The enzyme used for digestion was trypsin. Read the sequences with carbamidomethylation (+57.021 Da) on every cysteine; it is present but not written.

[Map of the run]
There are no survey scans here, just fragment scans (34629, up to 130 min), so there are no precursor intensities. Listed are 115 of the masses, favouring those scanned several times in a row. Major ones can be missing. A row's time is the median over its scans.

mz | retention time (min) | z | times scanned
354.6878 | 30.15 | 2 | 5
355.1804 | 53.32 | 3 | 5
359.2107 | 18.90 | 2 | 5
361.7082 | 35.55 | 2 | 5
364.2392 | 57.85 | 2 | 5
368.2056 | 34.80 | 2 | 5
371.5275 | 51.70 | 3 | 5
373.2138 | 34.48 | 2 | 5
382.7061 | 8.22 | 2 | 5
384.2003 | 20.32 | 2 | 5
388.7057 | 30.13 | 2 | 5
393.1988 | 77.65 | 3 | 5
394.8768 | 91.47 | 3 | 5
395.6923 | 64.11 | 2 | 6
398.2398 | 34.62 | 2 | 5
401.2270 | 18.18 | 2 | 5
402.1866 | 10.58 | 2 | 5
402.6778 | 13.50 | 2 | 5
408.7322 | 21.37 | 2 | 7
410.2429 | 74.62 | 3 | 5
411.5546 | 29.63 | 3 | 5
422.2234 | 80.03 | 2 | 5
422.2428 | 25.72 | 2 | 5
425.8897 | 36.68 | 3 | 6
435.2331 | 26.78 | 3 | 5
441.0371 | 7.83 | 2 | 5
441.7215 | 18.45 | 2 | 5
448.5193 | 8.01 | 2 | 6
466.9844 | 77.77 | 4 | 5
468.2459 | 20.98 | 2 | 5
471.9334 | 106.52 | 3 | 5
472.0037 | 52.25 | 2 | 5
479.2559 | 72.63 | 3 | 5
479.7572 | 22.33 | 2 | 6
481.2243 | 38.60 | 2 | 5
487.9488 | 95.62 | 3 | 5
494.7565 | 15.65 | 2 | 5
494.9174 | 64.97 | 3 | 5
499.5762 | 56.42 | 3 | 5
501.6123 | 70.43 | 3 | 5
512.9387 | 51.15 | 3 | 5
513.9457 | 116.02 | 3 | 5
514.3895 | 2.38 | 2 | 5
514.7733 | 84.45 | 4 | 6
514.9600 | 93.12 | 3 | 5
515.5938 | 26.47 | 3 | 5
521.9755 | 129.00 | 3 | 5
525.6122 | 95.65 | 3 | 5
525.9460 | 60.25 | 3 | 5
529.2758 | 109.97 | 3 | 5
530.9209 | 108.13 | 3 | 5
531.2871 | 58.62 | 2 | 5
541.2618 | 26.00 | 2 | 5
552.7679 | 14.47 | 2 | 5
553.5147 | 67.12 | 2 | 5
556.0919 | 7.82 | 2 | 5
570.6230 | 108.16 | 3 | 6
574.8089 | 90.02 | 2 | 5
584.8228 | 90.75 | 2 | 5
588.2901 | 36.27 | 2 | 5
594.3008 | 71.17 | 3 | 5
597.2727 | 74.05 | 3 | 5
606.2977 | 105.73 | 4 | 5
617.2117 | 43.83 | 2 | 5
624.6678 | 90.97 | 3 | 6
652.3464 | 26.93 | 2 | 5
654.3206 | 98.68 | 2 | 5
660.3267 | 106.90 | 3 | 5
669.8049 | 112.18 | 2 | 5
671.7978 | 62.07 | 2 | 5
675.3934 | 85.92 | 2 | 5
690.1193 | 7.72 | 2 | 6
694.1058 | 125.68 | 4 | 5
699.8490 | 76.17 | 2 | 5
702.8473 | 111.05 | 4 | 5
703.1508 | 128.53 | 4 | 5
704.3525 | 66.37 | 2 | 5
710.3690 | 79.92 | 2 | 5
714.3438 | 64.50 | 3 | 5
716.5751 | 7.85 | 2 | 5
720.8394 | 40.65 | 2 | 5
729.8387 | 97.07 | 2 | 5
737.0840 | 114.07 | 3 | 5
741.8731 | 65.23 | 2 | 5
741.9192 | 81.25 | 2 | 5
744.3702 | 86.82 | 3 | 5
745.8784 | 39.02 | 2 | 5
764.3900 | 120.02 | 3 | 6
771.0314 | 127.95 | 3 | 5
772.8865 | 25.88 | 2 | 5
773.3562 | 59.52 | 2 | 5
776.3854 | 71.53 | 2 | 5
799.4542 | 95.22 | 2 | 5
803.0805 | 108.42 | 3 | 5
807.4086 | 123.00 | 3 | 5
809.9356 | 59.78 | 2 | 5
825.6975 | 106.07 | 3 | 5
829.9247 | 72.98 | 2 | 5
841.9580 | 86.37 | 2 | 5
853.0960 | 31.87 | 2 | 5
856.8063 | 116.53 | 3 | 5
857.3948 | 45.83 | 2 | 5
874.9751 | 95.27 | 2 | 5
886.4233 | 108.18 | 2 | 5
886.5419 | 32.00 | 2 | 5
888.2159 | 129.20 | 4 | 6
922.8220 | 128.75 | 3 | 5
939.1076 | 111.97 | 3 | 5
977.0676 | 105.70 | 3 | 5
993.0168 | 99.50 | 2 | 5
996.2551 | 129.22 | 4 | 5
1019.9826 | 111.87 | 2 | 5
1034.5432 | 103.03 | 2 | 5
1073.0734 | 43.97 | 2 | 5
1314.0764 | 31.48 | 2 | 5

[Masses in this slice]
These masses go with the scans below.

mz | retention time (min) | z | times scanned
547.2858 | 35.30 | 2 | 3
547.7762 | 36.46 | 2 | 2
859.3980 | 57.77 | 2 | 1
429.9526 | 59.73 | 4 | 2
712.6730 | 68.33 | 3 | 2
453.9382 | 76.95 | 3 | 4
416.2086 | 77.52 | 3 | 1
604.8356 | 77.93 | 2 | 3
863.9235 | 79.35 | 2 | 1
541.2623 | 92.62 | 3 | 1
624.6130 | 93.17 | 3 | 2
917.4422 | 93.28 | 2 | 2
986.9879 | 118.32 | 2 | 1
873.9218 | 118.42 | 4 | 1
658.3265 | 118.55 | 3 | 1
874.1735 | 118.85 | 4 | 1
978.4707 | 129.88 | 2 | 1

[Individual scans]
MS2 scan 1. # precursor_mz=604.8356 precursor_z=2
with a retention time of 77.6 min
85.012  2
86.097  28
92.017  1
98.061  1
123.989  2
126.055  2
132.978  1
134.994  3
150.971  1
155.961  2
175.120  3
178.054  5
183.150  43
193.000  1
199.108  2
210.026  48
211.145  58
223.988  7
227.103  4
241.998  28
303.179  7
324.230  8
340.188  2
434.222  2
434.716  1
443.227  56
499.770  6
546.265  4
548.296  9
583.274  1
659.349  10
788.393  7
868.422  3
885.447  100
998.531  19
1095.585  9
Plausible peptides:
1. IPLPELNEQR [0.99]
Matched peaks: 175.120 = y1, 303.179 = y2, 546.265 = y4, 659.349 = y5, 788.393 = y6, 885.447 = y7, 443.227 = y7^2, 998.531 = y8, 499.770 = y8^2, 1095.585 = y9, 548.296 = y9^2, 211.145 = b2, 324.230 = b3, 868.422 = y7-NH3, 434.222 = y7-H2O^2, 434.716 = y7-NH3^2, 183.150 = a2, 199.108 = internal PE-CO, 227.103 = internal PE, 340.188 = internal LPE, 583.274 = internal PELNE, 86.097 = Imm-L/I

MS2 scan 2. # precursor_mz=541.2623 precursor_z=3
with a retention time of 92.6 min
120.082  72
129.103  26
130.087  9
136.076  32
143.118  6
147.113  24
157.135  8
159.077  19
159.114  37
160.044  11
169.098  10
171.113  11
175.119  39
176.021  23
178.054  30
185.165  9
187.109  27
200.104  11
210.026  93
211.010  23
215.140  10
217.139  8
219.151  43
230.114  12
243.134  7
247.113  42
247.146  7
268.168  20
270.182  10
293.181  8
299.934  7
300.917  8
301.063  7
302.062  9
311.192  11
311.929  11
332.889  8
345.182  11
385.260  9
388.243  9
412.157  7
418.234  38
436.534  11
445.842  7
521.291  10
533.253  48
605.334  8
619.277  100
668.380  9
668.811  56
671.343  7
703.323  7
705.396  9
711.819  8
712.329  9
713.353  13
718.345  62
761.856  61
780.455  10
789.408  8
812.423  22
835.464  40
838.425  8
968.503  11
Plausible peptides:
1. VSVVGDFNDWDGRR [0.99]
Matched peaks: 175.119 = y1, 388.243 = y3, 345.182 = y5^2, 533.253 = y8^2, 619.277 = y10^2, 668.811 = y11^2, 718.345 = y12^2, 761.856 = y13^2, 187.109 = b2, 243.134 = y4-H2O^2, 671.343 = y5-H2O, 169.098 = b2-H2O, 268.168 = b3-H2O, 159.114 = a2, 120.082 = Imm-F

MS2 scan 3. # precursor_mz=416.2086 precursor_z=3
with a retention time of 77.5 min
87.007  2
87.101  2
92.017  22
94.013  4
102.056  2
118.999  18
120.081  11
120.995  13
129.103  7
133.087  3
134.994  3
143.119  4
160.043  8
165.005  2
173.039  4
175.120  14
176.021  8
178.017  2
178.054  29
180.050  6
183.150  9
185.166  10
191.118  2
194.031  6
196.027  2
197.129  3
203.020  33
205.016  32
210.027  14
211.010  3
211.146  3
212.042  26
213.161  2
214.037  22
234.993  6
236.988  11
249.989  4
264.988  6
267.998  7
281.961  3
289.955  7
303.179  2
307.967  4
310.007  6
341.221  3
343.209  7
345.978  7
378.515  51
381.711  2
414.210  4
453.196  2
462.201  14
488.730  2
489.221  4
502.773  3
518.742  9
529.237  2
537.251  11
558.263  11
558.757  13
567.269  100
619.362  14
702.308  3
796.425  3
Compared with scan 1, this peptide measures about 37.95 Da heavier. Recurring here: that scan's b2, y1 and y2. Moved by the same mass, divided by the ion's charge: that scan's y7^2 to 462.201, y8^2 to 518.742, y9^2 to 567.269.
Plausible peptides:
1. IPLPELNEQR, carrying a calcium ion in place of two protons (+37.947 Da) at an undetermined site [0.90]
Matched peaks: 175.120 = y1, 303.179 = y2, 462.201 = y7^2, 518.742 = y8^2, 567.269 = y9^2, 378.515 = y9^3, 211.146 = b2, 414.210 = y3-H2O, 529.237 = y4-NH3, 453.196 = y7-H2O^2, 558.263 = y9-H2O^2, 558.757 = y9-NH3^2, 183.150 = a2, 102.056 = Imm-E

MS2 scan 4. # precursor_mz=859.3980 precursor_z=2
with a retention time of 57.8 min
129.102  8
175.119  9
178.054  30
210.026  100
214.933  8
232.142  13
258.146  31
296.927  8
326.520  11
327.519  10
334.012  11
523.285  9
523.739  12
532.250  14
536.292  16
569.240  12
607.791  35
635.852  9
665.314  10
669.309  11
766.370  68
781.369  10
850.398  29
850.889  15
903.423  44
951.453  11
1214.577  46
Plausible peptides:
1. GVTMNPVDHPHGGGEGR selected as M+1 [0.98]
Matched peaks: 175.119 = y1, 232.142 = y2, 532.250 = y6, 669.309 = y7, 766.370 = y8, 903.423 = y9, 1214.577 = y12, 607.791 = y12^2, 258.146 = b3, 129.102 = a2, 850.398 = precursor-NH3^2

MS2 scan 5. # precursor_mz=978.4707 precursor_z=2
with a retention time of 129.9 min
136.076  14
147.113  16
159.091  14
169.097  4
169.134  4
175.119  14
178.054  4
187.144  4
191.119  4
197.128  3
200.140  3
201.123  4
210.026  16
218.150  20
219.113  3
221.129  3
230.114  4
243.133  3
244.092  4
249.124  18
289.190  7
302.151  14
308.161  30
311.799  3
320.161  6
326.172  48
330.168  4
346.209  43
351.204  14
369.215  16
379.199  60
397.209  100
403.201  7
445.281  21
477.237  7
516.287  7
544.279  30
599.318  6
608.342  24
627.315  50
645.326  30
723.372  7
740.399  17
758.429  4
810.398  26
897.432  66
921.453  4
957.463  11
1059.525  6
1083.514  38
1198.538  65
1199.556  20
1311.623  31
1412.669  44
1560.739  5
Plausible peptides:
1. [Gln->pyro-Glu]-QLTAFTLDWSSDYVGAAK [0.99]
Matched peaks: 147.113 = y1, 218.150 = y2, 289.190 = y3, 346.209 = y4, 445.281 = y5, 608.342 = y6, 723.372 = y7, 810.398 = y8, 897.432 = y9, 1083.514 = y10, 1198.538 = y11, 1311.623 = y12, 1412.669 = y13, 326.172 = b3, 397.209 = b4, 544.279 = b5, 645.326 = b6, 1059.525 = b9, 200.140 = y2-H2O, 201.123 = y2-NH3, 308.161 = b3-H2O, 379.199 = b4-H2O, 627.315 = b6-H2O, 740.399 = b7-H2O, 197.128 = a2, 369.215 = a4, 191.119 = internal AF-CO, 219.113 = internal AF, 221.129 = internal FT-CO, 249.124 = internal FT, 302.151 = internal TAF-H2O, 320.161 = internal TAF, 330.168 = internal TLD, 477.237 = internal FTLD, 136.076 = Imm-Y, 159.091 = Imm-W

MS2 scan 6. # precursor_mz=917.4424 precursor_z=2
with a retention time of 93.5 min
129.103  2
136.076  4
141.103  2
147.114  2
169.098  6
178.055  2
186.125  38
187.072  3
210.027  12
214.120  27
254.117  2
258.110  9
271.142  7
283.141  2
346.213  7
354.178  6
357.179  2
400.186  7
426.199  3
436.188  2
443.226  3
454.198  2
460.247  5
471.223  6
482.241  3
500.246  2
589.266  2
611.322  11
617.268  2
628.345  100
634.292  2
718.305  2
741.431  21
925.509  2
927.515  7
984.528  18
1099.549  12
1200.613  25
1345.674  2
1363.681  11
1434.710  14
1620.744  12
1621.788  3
Plausible peptides:
1. NVGEAYTDGWLPANAQK [0.99]
Matched peaks: 147.114 = y1, 346.213 = y3, 460.247 = y4, 628.345 = y6, 741.431 = y7, 927.515 = y8, 984.528 = y9, 1099.549 = y10, 1200.613 = y11, 1363.681 = y12, 1434.710 = y13, 214.120 = b2, 271.142 = b3, 400.186 = b4, 471.223 = b5, 634.292 = b6, 129.103 = y1-H2O, 443.226 = y4-NH3, 611.322 = y6-NH3, 1345.674 = y12-H2O, 254.117 = b3-NH3, 454.198 = b5-NH3, 617.268 = b6-NH3, 718.305 = b7-NH3, 186.125 = a2, 141.103 = internal PA-CO, 169.098 = internal PA, 187.072 = internal GE, 258.110 = internal GEA, 283.141 = internal PAN, 354.178 = internal PANA, 357.179 = internal VGEA, 482.241 = internal PANAQ, 136.076 = Imm-Y

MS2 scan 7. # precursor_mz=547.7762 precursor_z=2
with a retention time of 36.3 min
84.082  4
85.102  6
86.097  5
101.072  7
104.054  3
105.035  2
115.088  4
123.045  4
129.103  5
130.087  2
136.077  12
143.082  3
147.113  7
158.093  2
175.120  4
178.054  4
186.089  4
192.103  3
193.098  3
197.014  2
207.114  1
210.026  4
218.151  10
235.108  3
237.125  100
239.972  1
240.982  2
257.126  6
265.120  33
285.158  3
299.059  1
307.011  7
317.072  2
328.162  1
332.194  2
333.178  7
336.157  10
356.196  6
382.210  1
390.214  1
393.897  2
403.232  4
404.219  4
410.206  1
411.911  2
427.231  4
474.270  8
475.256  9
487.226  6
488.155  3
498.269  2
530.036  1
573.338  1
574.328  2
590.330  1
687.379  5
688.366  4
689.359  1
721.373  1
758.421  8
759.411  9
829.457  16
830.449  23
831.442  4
Plausible peptides:
1. TYAAN[Deamidated]VAANAK [0.80]
2. TYAANVAAN[Deamidated]AK [0.15]
These differ only in where the modification sits.
Matched peaks (best match): 147.113 = y1, 218.151 = y2, 332.194 = y3, 403.232 = y4, 474.270 = y5, 573.338 = y6, 688.366 = y7, 265.120 = b2, 336.157 = b3, 129.103 = y1-H2O, 130.087 = y1-NH3, 237.125 = a2, 115.088 = internal AA-CO, 143.082 = internal AA, 158.093 = internal AN-CO, 186.089 = internal AN, 207.114 = internal YA-CO, 235.108 = internal YA, 257.126 = internal AAN, 328.162 = internal AANA, 356.196 = internal VAAN, 84.082 = Imm-K-NH3, 136.077 = Imm-Y

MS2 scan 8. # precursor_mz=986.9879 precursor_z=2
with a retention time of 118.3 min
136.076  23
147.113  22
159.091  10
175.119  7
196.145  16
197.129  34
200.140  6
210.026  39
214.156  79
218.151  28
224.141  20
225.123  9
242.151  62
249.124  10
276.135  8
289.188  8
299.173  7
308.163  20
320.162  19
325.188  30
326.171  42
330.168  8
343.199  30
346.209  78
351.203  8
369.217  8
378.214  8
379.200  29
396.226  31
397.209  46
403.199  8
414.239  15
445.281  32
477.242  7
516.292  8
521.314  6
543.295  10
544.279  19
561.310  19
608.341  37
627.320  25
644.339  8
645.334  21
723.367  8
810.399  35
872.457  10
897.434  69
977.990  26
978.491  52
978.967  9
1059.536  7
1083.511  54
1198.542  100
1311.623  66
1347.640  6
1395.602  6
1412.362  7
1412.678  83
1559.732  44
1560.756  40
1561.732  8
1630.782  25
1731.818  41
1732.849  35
Compared with scan 5, the neutral mass is about 17.03 Da heavier. The peaks in common include that scan's y6, y7, y8, y9, y10, y11, y12 and y13. Moved by the same mass: scan 5's b3 to 343.199, b4 to 414.239, b5 to 561.310.
Plausible peptides:
1. QLTAFTLDWSSDYVGAAK [0.99]
Matched peaks: 147.113 = y1, 218.151 = y2, 289.188 = y3, 346.209 = y4, 445.281 = y5, 608.341 = y6, 723.367 = y7, 810.399 = y8, 897.434 = y9, 1083.511 = y10, 1198.542 = y11, 1311.623 = y12, 1412.678 = y13, 1559.732 = y14, 1630.782 = y15, 1731.818 = y16, 242.151 = b2, 343.199 = b3, 414.239 = b4, 561.310 = b5, 200.140 = y2-H2O, 224.141 = b2-H2O, 225.123 = b2-NH3, 325.188 = b3-H2O, 326.171 = b3-NH3, 396.226 = b4-H2O, 397.209 = b4-NH3, 543.295 = b5-H2O, 544.279 = b5-NH3, 644.339 = b6-H2O, 645.334 = b6-NH3, 872.457 = b8-H2O, 1347.640 = b12-H2O, 214.156 = a2, 977.990 = precursor-H2O^2, 978.491 = precursor-NH3^2, 249.124 = internal FT, 299.173 = internal VGAA, 320.162 = internal TAF, 330.168 = internal TLD, 136.076 = Imm-Y, 159.091 = Imm-W

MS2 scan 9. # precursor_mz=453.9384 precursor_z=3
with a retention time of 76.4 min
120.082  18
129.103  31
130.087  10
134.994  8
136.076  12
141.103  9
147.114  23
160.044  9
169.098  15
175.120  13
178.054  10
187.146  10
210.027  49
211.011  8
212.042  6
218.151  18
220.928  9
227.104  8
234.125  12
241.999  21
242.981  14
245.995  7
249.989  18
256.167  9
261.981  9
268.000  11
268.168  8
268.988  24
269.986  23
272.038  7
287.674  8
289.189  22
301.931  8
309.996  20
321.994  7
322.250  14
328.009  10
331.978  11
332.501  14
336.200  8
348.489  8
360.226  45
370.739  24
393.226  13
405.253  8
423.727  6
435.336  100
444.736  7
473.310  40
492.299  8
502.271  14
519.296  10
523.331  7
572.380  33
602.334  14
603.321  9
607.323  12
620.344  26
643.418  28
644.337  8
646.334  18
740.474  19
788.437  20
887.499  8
Plausible peptides:
1. KYINTPAVIAAAK [0.99]
Matched peaks: 147.114 = y1, 218.151 = y2, 289.189 = y3, 360.226 = y4, 473.310 = y5, 572.380 = y6, 643.418 = y7, 740.474 = y8, 370.739 = y8^2, 405.253 = b3, 519.296 = b4, 620.344 = b5, 788.437 = b7, 887.499 = b8, 129.103 = y1-H2O, 130.087 = y1-NH3, 502.271 = b4-NH3, 602.334 = b5-H2O, 603.321 = b5-NH3, 256.167 = internal IAA, 268.168 = internal PAV, 523.331 = internal PAVIAA, 136.076 = Imm-Y

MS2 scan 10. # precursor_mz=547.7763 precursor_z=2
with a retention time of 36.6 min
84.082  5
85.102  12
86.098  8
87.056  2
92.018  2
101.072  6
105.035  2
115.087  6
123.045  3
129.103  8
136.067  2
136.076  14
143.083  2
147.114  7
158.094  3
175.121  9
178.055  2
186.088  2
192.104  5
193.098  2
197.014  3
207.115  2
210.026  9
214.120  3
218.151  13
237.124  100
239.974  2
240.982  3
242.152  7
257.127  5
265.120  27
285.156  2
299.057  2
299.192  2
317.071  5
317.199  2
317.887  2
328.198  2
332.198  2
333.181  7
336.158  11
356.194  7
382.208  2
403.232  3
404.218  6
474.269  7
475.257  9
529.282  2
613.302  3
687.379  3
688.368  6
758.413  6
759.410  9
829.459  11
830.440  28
Plausible peptides:
1. TYAANVAAN[Deamidated]AK [0.90]
2. TYAAN[Deamidated]VAANAK [0.05]
These differ only in where the modification sits.
Matched peaks (best match): 147.114 = y1, 218.151 = y2, 333.181 = y3, 404.218 = y4, 475.257 = y5, 688.368 = y7, 759.410 = y8, 830.440 = y9, 265.120 = b2, 336.158 = b3, 129.103 = y1-H2O, 237.124 = a2, 115.087 = internal AA-CO, 143.083 = internal AA, 158.094 = internal AN-CO, 186.088 = internal AN, 214.120 = internal NV, 242.152 = internal VAA, 257.127 = internal AAN, 285.156 = internal ANV, 356.194 = internal AANV, 84.082 = Imm-K-NH3, 87.056 = Imm-N, 136.076 = Imm-Y

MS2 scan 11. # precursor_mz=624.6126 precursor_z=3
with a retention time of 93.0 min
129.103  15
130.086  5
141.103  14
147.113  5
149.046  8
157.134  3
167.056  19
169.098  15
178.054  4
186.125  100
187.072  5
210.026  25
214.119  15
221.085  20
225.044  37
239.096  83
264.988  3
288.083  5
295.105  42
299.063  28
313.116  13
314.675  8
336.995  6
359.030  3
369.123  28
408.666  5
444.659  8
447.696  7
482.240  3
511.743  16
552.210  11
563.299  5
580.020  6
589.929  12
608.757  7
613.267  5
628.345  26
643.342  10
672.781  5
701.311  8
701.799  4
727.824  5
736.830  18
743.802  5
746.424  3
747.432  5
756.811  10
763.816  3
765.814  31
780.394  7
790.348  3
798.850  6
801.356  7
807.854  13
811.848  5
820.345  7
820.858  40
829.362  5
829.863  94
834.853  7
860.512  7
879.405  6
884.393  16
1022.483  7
Plausible peptides: no confident match

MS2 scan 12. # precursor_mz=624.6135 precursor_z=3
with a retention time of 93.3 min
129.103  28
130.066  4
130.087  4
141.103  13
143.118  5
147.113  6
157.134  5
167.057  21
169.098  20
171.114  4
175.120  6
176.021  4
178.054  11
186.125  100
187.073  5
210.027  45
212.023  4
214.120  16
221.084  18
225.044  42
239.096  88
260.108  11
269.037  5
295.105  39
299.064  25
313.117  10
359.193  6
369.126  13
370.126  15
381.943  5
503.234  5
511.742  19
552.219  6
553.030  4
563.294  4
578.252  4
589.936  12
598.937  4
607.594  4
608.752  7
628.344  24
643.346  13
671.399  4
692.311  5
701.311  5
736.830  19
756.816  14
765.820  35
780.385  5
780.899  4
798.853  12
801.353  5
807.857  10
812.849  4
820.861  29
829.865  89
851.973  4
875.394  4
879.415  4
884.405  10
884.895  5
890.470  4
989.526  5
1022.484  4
Plausible peptides: no peptide assigned

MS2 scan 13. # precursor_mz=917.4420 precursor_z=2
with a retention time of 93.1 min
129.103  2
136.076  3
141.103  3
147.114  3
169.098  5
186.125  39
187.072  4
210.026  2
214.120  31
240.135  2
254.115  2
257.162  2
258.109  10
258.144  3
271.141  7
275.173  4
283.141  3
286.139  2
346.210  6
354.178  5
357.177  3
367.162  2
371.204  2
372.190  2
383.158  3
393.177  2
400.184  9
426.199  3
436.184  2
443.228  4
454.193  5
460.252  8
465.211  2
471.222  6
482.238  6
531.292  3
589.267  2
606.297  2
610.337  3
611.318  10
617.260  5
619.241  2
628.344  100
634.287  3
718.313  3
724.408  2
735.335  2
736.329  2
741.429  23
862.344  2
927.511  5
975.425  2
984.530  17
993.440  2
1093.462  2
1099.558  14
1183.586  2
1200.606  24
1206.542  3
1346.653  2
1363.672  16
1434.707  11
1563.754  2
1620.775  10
The same precursor as scan 6 and at about the same time. Shared peaks include scan 6's y6, y7, y8, y9, y10, y11, y12 and y13.
Plausible peptides:
1. NVGEAYTDGWLPANAQK [0.99]
Matched peaks: 147.114 = y1, 275.173 = y2, 346.210 = y3, 460.252 = y4, 531.292 = y5, 628.344 = y6, 741.429 = y7, 927.511 = y8, 984.530 = y9, 1099.558 = y10, 1200.606 = y11, 1363.672 = y12, 1434.707 = y13, 1563.754 = y14, 1620.775 = y15, 214.120 = b2, 271.141 = b3, 400.184 = b4, 471.222 = b5, 634.287 = b6, 735.335 = b7, 1093.462 = b10, 1206.542 = b11, 129.103 = y1-H2O, 257.162 = y2-H2O, 258.144 = y2-NH3, 443.228 = y4-NH3, 611.318 = y6-NH3, 724.408 = y7-NH3, 1183.586 = y11-NH3, 1346.653 = y12-NH3, 254.115 = b3-NH3, 383.158 = b4-NH3, 454.193 = b5-NH3, 617.260 = b6-NH3, 718.313 = b7-NH3, 186.125 = a2, 372.190 = a4, 141.103 = internal PA-CO, 169.098 = internal PA, 187.072 = internal GE, 258.109 = internal GEA, 283.141 = internal PAN, 286.139 = internal VGE, 354.178 = internal PANA, 357.177 = internal VGEA, 482.238 = internal PANAQ, 136.076 = Imm-Y

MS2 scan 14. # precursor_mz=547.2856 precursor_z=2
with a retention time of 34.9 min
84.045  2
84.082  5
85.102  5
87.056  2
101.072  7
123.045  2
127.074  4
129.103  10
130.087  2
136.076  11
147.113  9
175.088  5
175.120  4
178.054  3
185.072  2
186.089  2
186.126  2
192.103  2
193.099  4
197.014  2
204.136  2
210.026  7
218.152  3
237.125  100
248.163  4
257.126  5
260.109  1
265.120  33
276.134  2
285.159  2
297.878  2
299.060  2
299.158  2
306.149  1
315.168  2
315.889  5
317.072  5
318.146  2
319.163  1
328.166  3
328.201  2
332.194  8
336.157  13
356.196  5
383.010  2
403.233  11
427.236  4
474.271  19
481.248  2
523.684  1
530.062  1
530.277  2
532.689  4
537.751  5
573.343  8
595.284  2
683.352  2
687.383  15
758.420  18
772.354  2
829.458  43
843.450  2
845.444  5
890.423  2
Against scan 10, this peptide measures about 0.98 Da lighter. The peaks in common include scan 10's b2, b3, y1 and y2. Shifted by that mass: that scan's y3 to 332.194, y4 to 403.233, y5 to 474.271, y7 to 687.383, y8 to 758.420.
Plausible peptides:
1. TYAANVAANAK [0.99]
Matched peaks: 147.113 = y1, 218.152 = y2, 332.194 = y3, 403.233 = y4, 474.271 = y5, 573.343 = y6, 687.383 = y7, 758.420 = y8, 829.458 = y9, 265.120 = b2, 336.157 = b3, 129.103 = y1-H2O, 130.087 = y1-NH3, 315.168 = y3-NH3, 318.146 = b3-H2O, 237.125 = a2, 186.089 = internal AN, 257.126 = internal AAN, 285.159 = internal ANV, 306.149 = internal YAA, 328.166 = internal AANA, 356.196 = internal AANV, 84.082 = Imm-K-NH3, 87.056 = Imm-N, 136.076 = Imm-Y

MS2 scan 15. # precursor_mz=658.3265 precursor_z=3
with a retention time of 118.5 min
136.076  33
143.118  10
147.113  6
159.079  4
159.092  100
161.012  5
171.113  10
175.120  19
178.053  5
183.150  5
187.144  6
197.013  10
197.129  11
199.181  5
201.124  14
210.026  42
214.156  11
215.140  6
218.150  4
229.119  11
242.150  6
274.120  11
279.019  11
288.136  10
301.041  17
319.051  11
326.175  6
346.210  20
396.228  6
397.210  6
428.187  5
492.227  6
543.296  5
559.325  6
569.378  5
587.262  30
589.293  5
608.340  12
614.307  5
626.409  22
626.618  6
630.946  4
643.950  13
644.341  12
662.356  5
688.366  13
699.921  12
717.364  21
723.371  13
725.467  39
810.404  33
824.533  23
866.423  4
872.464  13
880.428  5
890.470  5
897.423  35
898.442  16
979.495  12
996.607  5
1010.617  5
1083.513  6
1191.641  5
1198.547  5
The same neutral mass as scan 8, in a different charge state and at about the same time. Recurring here: scan 8's y2, y4, y6, y7, y8, y9, y10 and y11.
Plausible peptides:
1. QLTAFTLDWSSDYVGAAK [0.99]
Matched peaks: 147.113 = y1, 218.150 = y2, 346.210 = y4, 608.340 = y6, 723.371 = y7, 810.404 = y8, 897.423 = y9, 1083.513 = y10, 1198.547 = y11, 866.423 = y16^2, 242.150 = b2, 662.356 = b6, 890.470 = b8, 201.124 = y2-NH3, 326.175 = b3-NH3, 396.228 = b4-H2O, 397.210 = b4-NH3, 543.296 = b5-H2O, 644.341 = b6-H2O, 872.464 = b8-H2O, 214.156 = a2, 187.144 = internal LT-CO, 197.129 = internal LT-H2O, 215.140 = internal LT, 229.119 = internal LD, 274.120 = internal WS, 136.076 = Imm-Y, 159.092 = Imm-W
Apparently also in the isolation window: ASFWVVGPLLAR, 2+, precursor 658.38. Ions: 159.079 = b2, 175.120 = y1, 492.227 = b4, 569.378 = y5, 725.467 = y7, 824.533 = y8, 1010.617 = y9

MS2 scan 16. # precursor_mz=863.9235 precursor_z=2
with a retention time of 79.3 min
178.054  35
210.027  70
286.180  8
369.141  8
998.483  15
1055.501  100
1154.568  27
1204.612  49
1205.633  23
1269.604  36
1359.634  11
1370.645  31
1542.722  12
Plausible peptides:
1. IATATDVGGGTNYSMLR [0.90]
Matched peaks: 998.483 = y9, 1055.501 = y10, 1154.568 = y11, 1269.604 = y12, 1370.645 = y13, 1542.722 = y15, 286.180 = b3

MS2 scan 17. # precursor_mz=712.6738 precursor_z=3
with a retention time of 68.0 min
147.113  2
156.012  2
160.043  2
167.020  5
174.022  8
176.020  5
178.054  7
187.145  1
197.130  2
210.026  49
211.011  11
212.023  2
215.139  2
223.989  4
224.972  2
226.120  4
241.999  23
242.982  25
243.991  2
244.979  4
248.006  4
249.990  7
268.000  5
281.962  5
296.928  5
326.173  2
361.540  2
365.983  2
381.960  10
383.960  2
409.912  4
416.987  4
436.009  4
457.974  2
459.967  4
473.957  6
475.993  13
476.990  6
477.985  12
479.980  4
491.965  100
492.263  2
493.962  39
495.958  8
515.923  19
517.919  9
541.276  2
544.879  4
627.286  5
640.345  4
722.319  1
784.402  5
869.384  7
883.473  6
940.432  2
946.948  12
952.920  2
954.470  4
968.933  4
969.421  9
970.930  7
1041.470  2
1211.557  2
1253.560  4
Plausible peptides:
1. GSVPARTDVPDTAFDDCGKK [0.90]
Matched peaks: 147.113 = y1, 492.263 = y4, 722.319 = y6, 869.384 = y7, 940.432 = y8, 1041.470 = y9, 1253.560 = y11, 627.286 = y11^2, 946.948 = y17^2, 784.402 = b8, 883.473 = b9, 226.120 = b3-H2O

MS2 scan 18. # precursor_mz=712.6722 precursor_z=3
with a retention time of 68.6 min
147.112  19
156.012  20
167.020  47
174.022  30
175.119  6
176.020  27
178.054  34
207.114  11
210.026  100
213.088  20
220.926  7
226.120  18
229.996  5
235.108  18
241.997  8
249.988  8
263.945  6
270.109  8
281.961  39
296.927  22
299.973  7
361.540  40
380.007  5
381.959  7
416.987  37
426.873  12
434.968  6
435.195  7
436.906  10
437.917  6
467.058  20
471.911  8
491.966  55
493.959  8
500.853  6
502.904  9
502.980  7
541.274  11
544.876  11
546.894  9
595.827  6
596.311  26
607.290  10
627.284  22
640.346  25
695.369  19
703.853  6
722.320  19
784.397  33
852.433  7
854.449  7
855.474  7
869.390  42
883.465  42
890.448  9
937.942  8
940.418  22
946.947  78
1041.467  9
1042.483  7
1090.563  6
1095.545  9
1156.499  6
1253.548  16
Same precursor as scan 17. The peaks in common include scan 17's y1, y6, y7, y8, y9, y11, y11^2 and y17^2.
Plausible peptides:
1. GSVPARTDVPDTAFDDCGKK [0.99]
Matched peaks: 147.112 = y1, 607.290 = y5, 722.320 = y6, 869.390 = y7, 435.195 = y7^2, 940.418 = y8, 1041.467 = y9, 1156.499 = y10, 1253.548 = y11, 627.284 = y11^2, 946.947 = y17^2, 784.397 = b8, 883.465 = b9, 1095.545 = b11, 937.942 = y17-H2O^2, 226.120 = b3-H2O, 855.474 = a9, 541.274 = internal PARTD, 640.346 = internal PARTDV

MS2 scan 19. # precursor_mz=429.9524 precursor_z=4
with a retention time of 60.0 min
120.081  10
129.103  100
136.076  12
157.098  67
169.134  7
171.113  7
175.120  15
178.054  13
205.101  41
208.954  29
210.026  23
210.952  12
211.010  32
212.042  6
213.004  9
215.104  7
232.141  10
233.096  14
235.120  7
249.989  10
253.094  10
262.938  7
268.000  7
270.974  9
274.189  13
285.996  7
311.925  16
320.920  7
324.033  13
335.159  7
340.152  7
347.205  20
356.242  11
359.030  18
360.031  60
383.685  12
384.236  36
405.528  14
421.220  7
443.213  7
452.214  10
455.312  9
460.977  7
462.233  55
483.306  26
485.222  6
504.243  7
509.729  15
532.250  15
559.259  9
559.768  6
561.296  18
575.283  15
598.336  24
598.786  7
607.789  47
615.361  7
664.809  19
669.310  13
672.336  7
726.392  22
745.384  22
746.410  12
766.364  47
Plausible peptides:
1. GVTMNPVDHPHGGGEGR [0.99]
Matched peaks: 175.120 = y1, 232.141 = y2, 532.250 = y6, 669.310 = y7, 335.159 = y7^2, 766.364 = y8, 383.685 = y8^2, 452.214 = y9^2, 509.729 = y10^2, 340.152 = y10^3, 559.259 = y11^2, 607.789 = y12^2, 405.528 = y12^3, 664.809 = y13^2, 157.098 = b2, 443.213 = y9-H2O^2, 598.786 = y12-H2O^2, 485.222 = b5-H2O, 129.103 = a2
Apparently also in the isolation window: RGGIVDQVDATR, 3+, precursor 429.56. Ions: 347.205 = y3, 384.236 = b4, 462.233 = y4, 483.306 = b5, 598.336 = b6, 726.392 = b7

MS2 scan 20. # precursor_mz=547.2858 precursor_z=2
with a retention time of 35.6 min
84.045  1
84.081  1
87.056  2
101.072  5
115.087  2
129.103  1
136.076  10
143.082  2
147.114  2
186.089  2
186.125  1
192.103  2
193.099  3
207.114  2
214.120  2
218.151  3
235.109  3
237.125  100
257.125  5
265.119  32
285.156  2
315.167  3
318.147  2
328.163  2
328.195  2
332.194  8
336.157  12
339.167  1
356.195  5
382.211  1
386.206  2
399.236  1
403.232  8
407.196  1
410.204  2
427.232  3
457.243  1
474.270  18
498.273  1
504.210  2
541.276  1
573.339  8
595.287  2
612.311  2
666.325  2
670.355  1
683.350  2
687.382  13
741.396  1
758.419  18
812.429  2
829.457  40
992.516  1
Same precursor as scan 14. Recurring here: that scan's y2, y3, y4, y5, y6, y7, y8 and y9.
Plausible peptides:
1. TYAANVAANAK [0.99]
Matched peaks: 147.114 = y1, 218.151 = y2, 332.194 = y3, 403.232 = y4, 474.270 = y5, 573.339 = y6, 687.382 = y7, 758.419 = y8, 829.457 = y9, 992.516 = y10, 265.119 = b2, 336.157 = b3, 407.196 = b4, 129.103 = y1-H2O, 315.167 = y3-NH3, 386.206 = y4-NH3, 457.243 = y5-NH3, 670.355 = y7-NH3, 741.396 = y8-NH3, 812.429 = y9-NH3, 318.147 = b3-H2O, 504.210 = b5-NH3, 237.125 = a2, 115.087 = internal AA-CO, 143.082 = internal AA, 186.089 = internal AN, 186.125 = internal NV-CO, 207.114 = internal YA-CO, 214.120 = internal NV, 235.109 = internal YA, 257.125 = internal AAN, 285.156 = internal ANV, 328.163 = internal AANA, 356.195 = internal AANV, 84.081 = Imm-K-NH3, 87.056 = Imm-N, 136.076 = Imm-Y

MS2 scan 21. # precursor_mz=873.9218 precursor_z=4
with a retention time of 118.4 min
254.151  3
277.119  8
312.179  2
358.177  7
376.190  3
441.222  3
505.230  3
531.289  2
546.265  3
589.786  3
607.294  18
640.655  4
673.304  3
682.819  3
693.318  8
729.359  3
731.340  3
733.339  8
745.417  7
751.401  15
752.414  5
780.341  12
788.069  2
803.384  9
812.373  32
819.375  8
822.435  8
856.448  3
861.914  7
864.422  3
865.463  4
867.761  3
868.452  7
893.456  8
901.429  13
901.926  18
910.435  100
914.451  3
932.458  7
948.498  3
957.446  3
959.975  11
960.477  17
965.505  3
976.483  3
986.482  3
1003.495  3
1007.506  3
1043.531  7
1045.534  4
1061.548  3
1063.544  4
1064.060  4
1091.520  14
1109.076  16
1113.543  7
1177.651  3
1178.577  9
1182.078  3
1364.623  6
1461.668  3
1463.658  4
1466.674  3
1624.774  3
Plausible peptides:
1. EFVEWQIAEGTNGLVPVGTTGESPTLSHDEHR [0.99]
Matched peaks: 312.179 = y2, 441.222 = y3, 693.318 = y5, 780.341 = y6, 1091.520 = y9, 546.265 = y9^2, 1178.577 = y10, 589.786 = y10^2, 1364.623 = y12, 682.819 = y12^2, 733.339 = y13^2, 812.373 = y15^2, 861.914 = y16^2, 910.435 = y17^2, 607.294 = y17^3, 959.975 = y18^2, 277.119 = b2, 376.190 = b3, 505.230 = b4, 819.375 = b6, 932.458 = b7, 1003.495 = b8, 1461.668 = b13, 901.429 = y17-H2O^2, 901.926 = y17-NH3^2, 1007.506 = y19-H2O^2, 358.177 = b3-H2O, 673.304 = b5-H2O, 914.451 = b7-H2O, 254.151 = internal PVG, 960.477 = y18^2 M+1

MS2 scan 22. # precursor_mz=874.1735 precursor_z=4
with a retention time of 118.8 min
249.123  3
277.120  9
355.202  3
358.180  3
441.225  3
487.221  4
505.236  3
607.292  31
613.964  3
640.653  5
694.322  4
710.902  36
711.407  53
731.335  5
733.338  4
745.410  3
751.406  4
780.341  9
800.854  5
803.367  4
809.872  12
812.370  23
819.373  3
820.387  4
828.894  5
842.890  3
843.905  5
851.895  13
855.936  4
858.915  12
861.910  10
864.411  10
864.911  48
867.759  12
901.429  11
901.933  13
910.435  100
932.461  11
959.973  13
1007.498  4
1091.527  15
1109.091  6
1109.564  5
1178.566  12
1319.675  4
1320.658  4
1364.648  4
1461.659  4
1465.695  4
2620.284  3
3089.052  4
Plausible peptides:
1. EFVEWQIAEGTNGLVPVGTTGESPTLSHDEHR selected as M+1 [0.90]
Matched peaks: 441.225 = y3, 780.341 = y6, 1091.527 = y9, 1178.566 = y10, 1364.648 = y12, 1465.695 = y13, 733.338 = y13^2, 812.370 = y15^2, 861.910 = y16^2, 910.435 = y17^2, 607.292 = y17^3, 959.973 = y18^2, 277.120 = b2, 505.236 = b4, 819.373 = b6, 932.461 = b7, 1461.659 = b13, 803.367 = y15-H2O^2, 901.429 = y17-H2O^2, 901.933 = y17-NH3^2, 1007.498 = y19-H2O^2, 358.180 = b3-H2O, 487.221 = b4-H2O, 249.123 = a2, 355.202 = internal PVGT

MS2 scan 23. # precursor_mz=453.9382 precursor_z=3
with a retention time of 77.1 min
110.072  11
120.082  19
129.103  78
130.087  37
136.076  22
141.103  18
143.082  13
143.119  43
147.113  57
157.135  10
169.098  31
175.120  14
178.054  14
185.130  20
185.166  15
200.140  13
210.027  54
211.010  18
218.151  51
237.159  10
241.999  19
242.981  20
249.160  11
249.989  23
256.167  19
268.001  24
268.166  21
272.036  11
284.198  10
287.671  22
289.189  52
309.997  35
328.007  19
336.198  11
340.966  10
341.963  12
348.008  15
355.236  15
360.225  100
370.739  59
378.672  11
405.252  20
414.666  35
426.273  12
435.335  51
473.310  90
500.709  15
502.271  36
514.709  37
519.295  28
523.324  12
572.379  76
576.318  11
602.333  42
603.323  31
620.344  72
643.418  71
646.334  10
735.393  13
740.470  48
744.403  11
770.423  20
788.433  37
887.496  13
Same precursor as scan 9. Recurring here: scan 9's y2, y3, y4, y5, y6, y7, y8 and y8^2.
Plausible peptides:
1. KYINTPAVIAAAK [0.99]
Matched peaks: 147.113 = y1, 218.151 = y2, 289.189 = y3, 360.225 = y4, 473.310 = y5, 237.159 = y5^2, 572.379 = y6, 643.418 = y7, 740.470 = y8, 370.739 = y8^2, 405.252 = b3, 519.295 = b4, 620.344 = b5, 788.433 = b7, 887.496 = b8, 129.103 = y1-H2O, 130.087 = y1-NH3, 200.140 = y2-H2O, 502.271 = b4-NH3, 602.333 = b5-H2O, 603.323 = b5-NH3, 770.423 = b7-H2O, 141.103 = internal PA-CO, 143.082 = internal AA, 157.135 = internal IA-CO, 169.098 = internal PA, 185.130 = internal IA, 256.167 = internal IAA, 268.166 = internal PAV, 284.198 = internal AVI, 355.236 = internal AVIA, 523.324 = internal PAVIAA, 136.076 = Imm-Y

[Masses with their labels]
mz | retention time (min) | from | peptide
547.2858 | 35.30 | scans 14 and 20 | TYAANVAANAK
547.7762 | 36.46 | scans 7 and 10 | TYAANVAAN[Deamidated]AK (site uncertain)
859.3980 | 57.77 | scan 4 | GVTMNPVDHPHGGGEGR selected as M+1
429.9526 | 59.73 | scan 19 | GVTMNPVDHPHGGGEGR
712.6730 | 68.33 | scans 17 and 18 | GSVPARTDVPDTAFDDCGKK
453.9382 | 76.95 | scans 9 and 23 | KYINTPAVIAAAK
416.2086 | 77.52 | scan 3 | IPLPELNEQR with a calcium ion in place of two protons (+37.947 Da); the site is not settled
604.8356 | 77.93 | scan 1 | IPLPELNEQR
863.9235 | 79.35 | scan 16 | IATATDVGGGTNYSMLR
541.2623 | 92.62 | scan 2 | VSVVGDFNDWDGRR
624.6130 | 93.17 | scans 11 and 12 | not assigned
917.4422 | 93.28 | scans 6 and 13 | NVGEAYTDGWLPANAQK
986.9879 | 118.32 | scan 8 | QLTAFTLDWSSDYVGAAK
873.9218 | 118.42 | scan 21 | EFVEWQIAEGTNGLVPVGTTGESPTLSHDEHR
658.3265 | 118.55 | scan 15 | QLTAFTLDWSSDYVGAAK
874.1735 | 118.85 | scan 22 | EFVEWQIAEGTNGLVPVGTTGESPTLSHDEHR selected as M+1
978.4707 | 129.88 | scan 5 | [Gln->pyro-Glu]-QLTAFTLDWSSDYVGAAK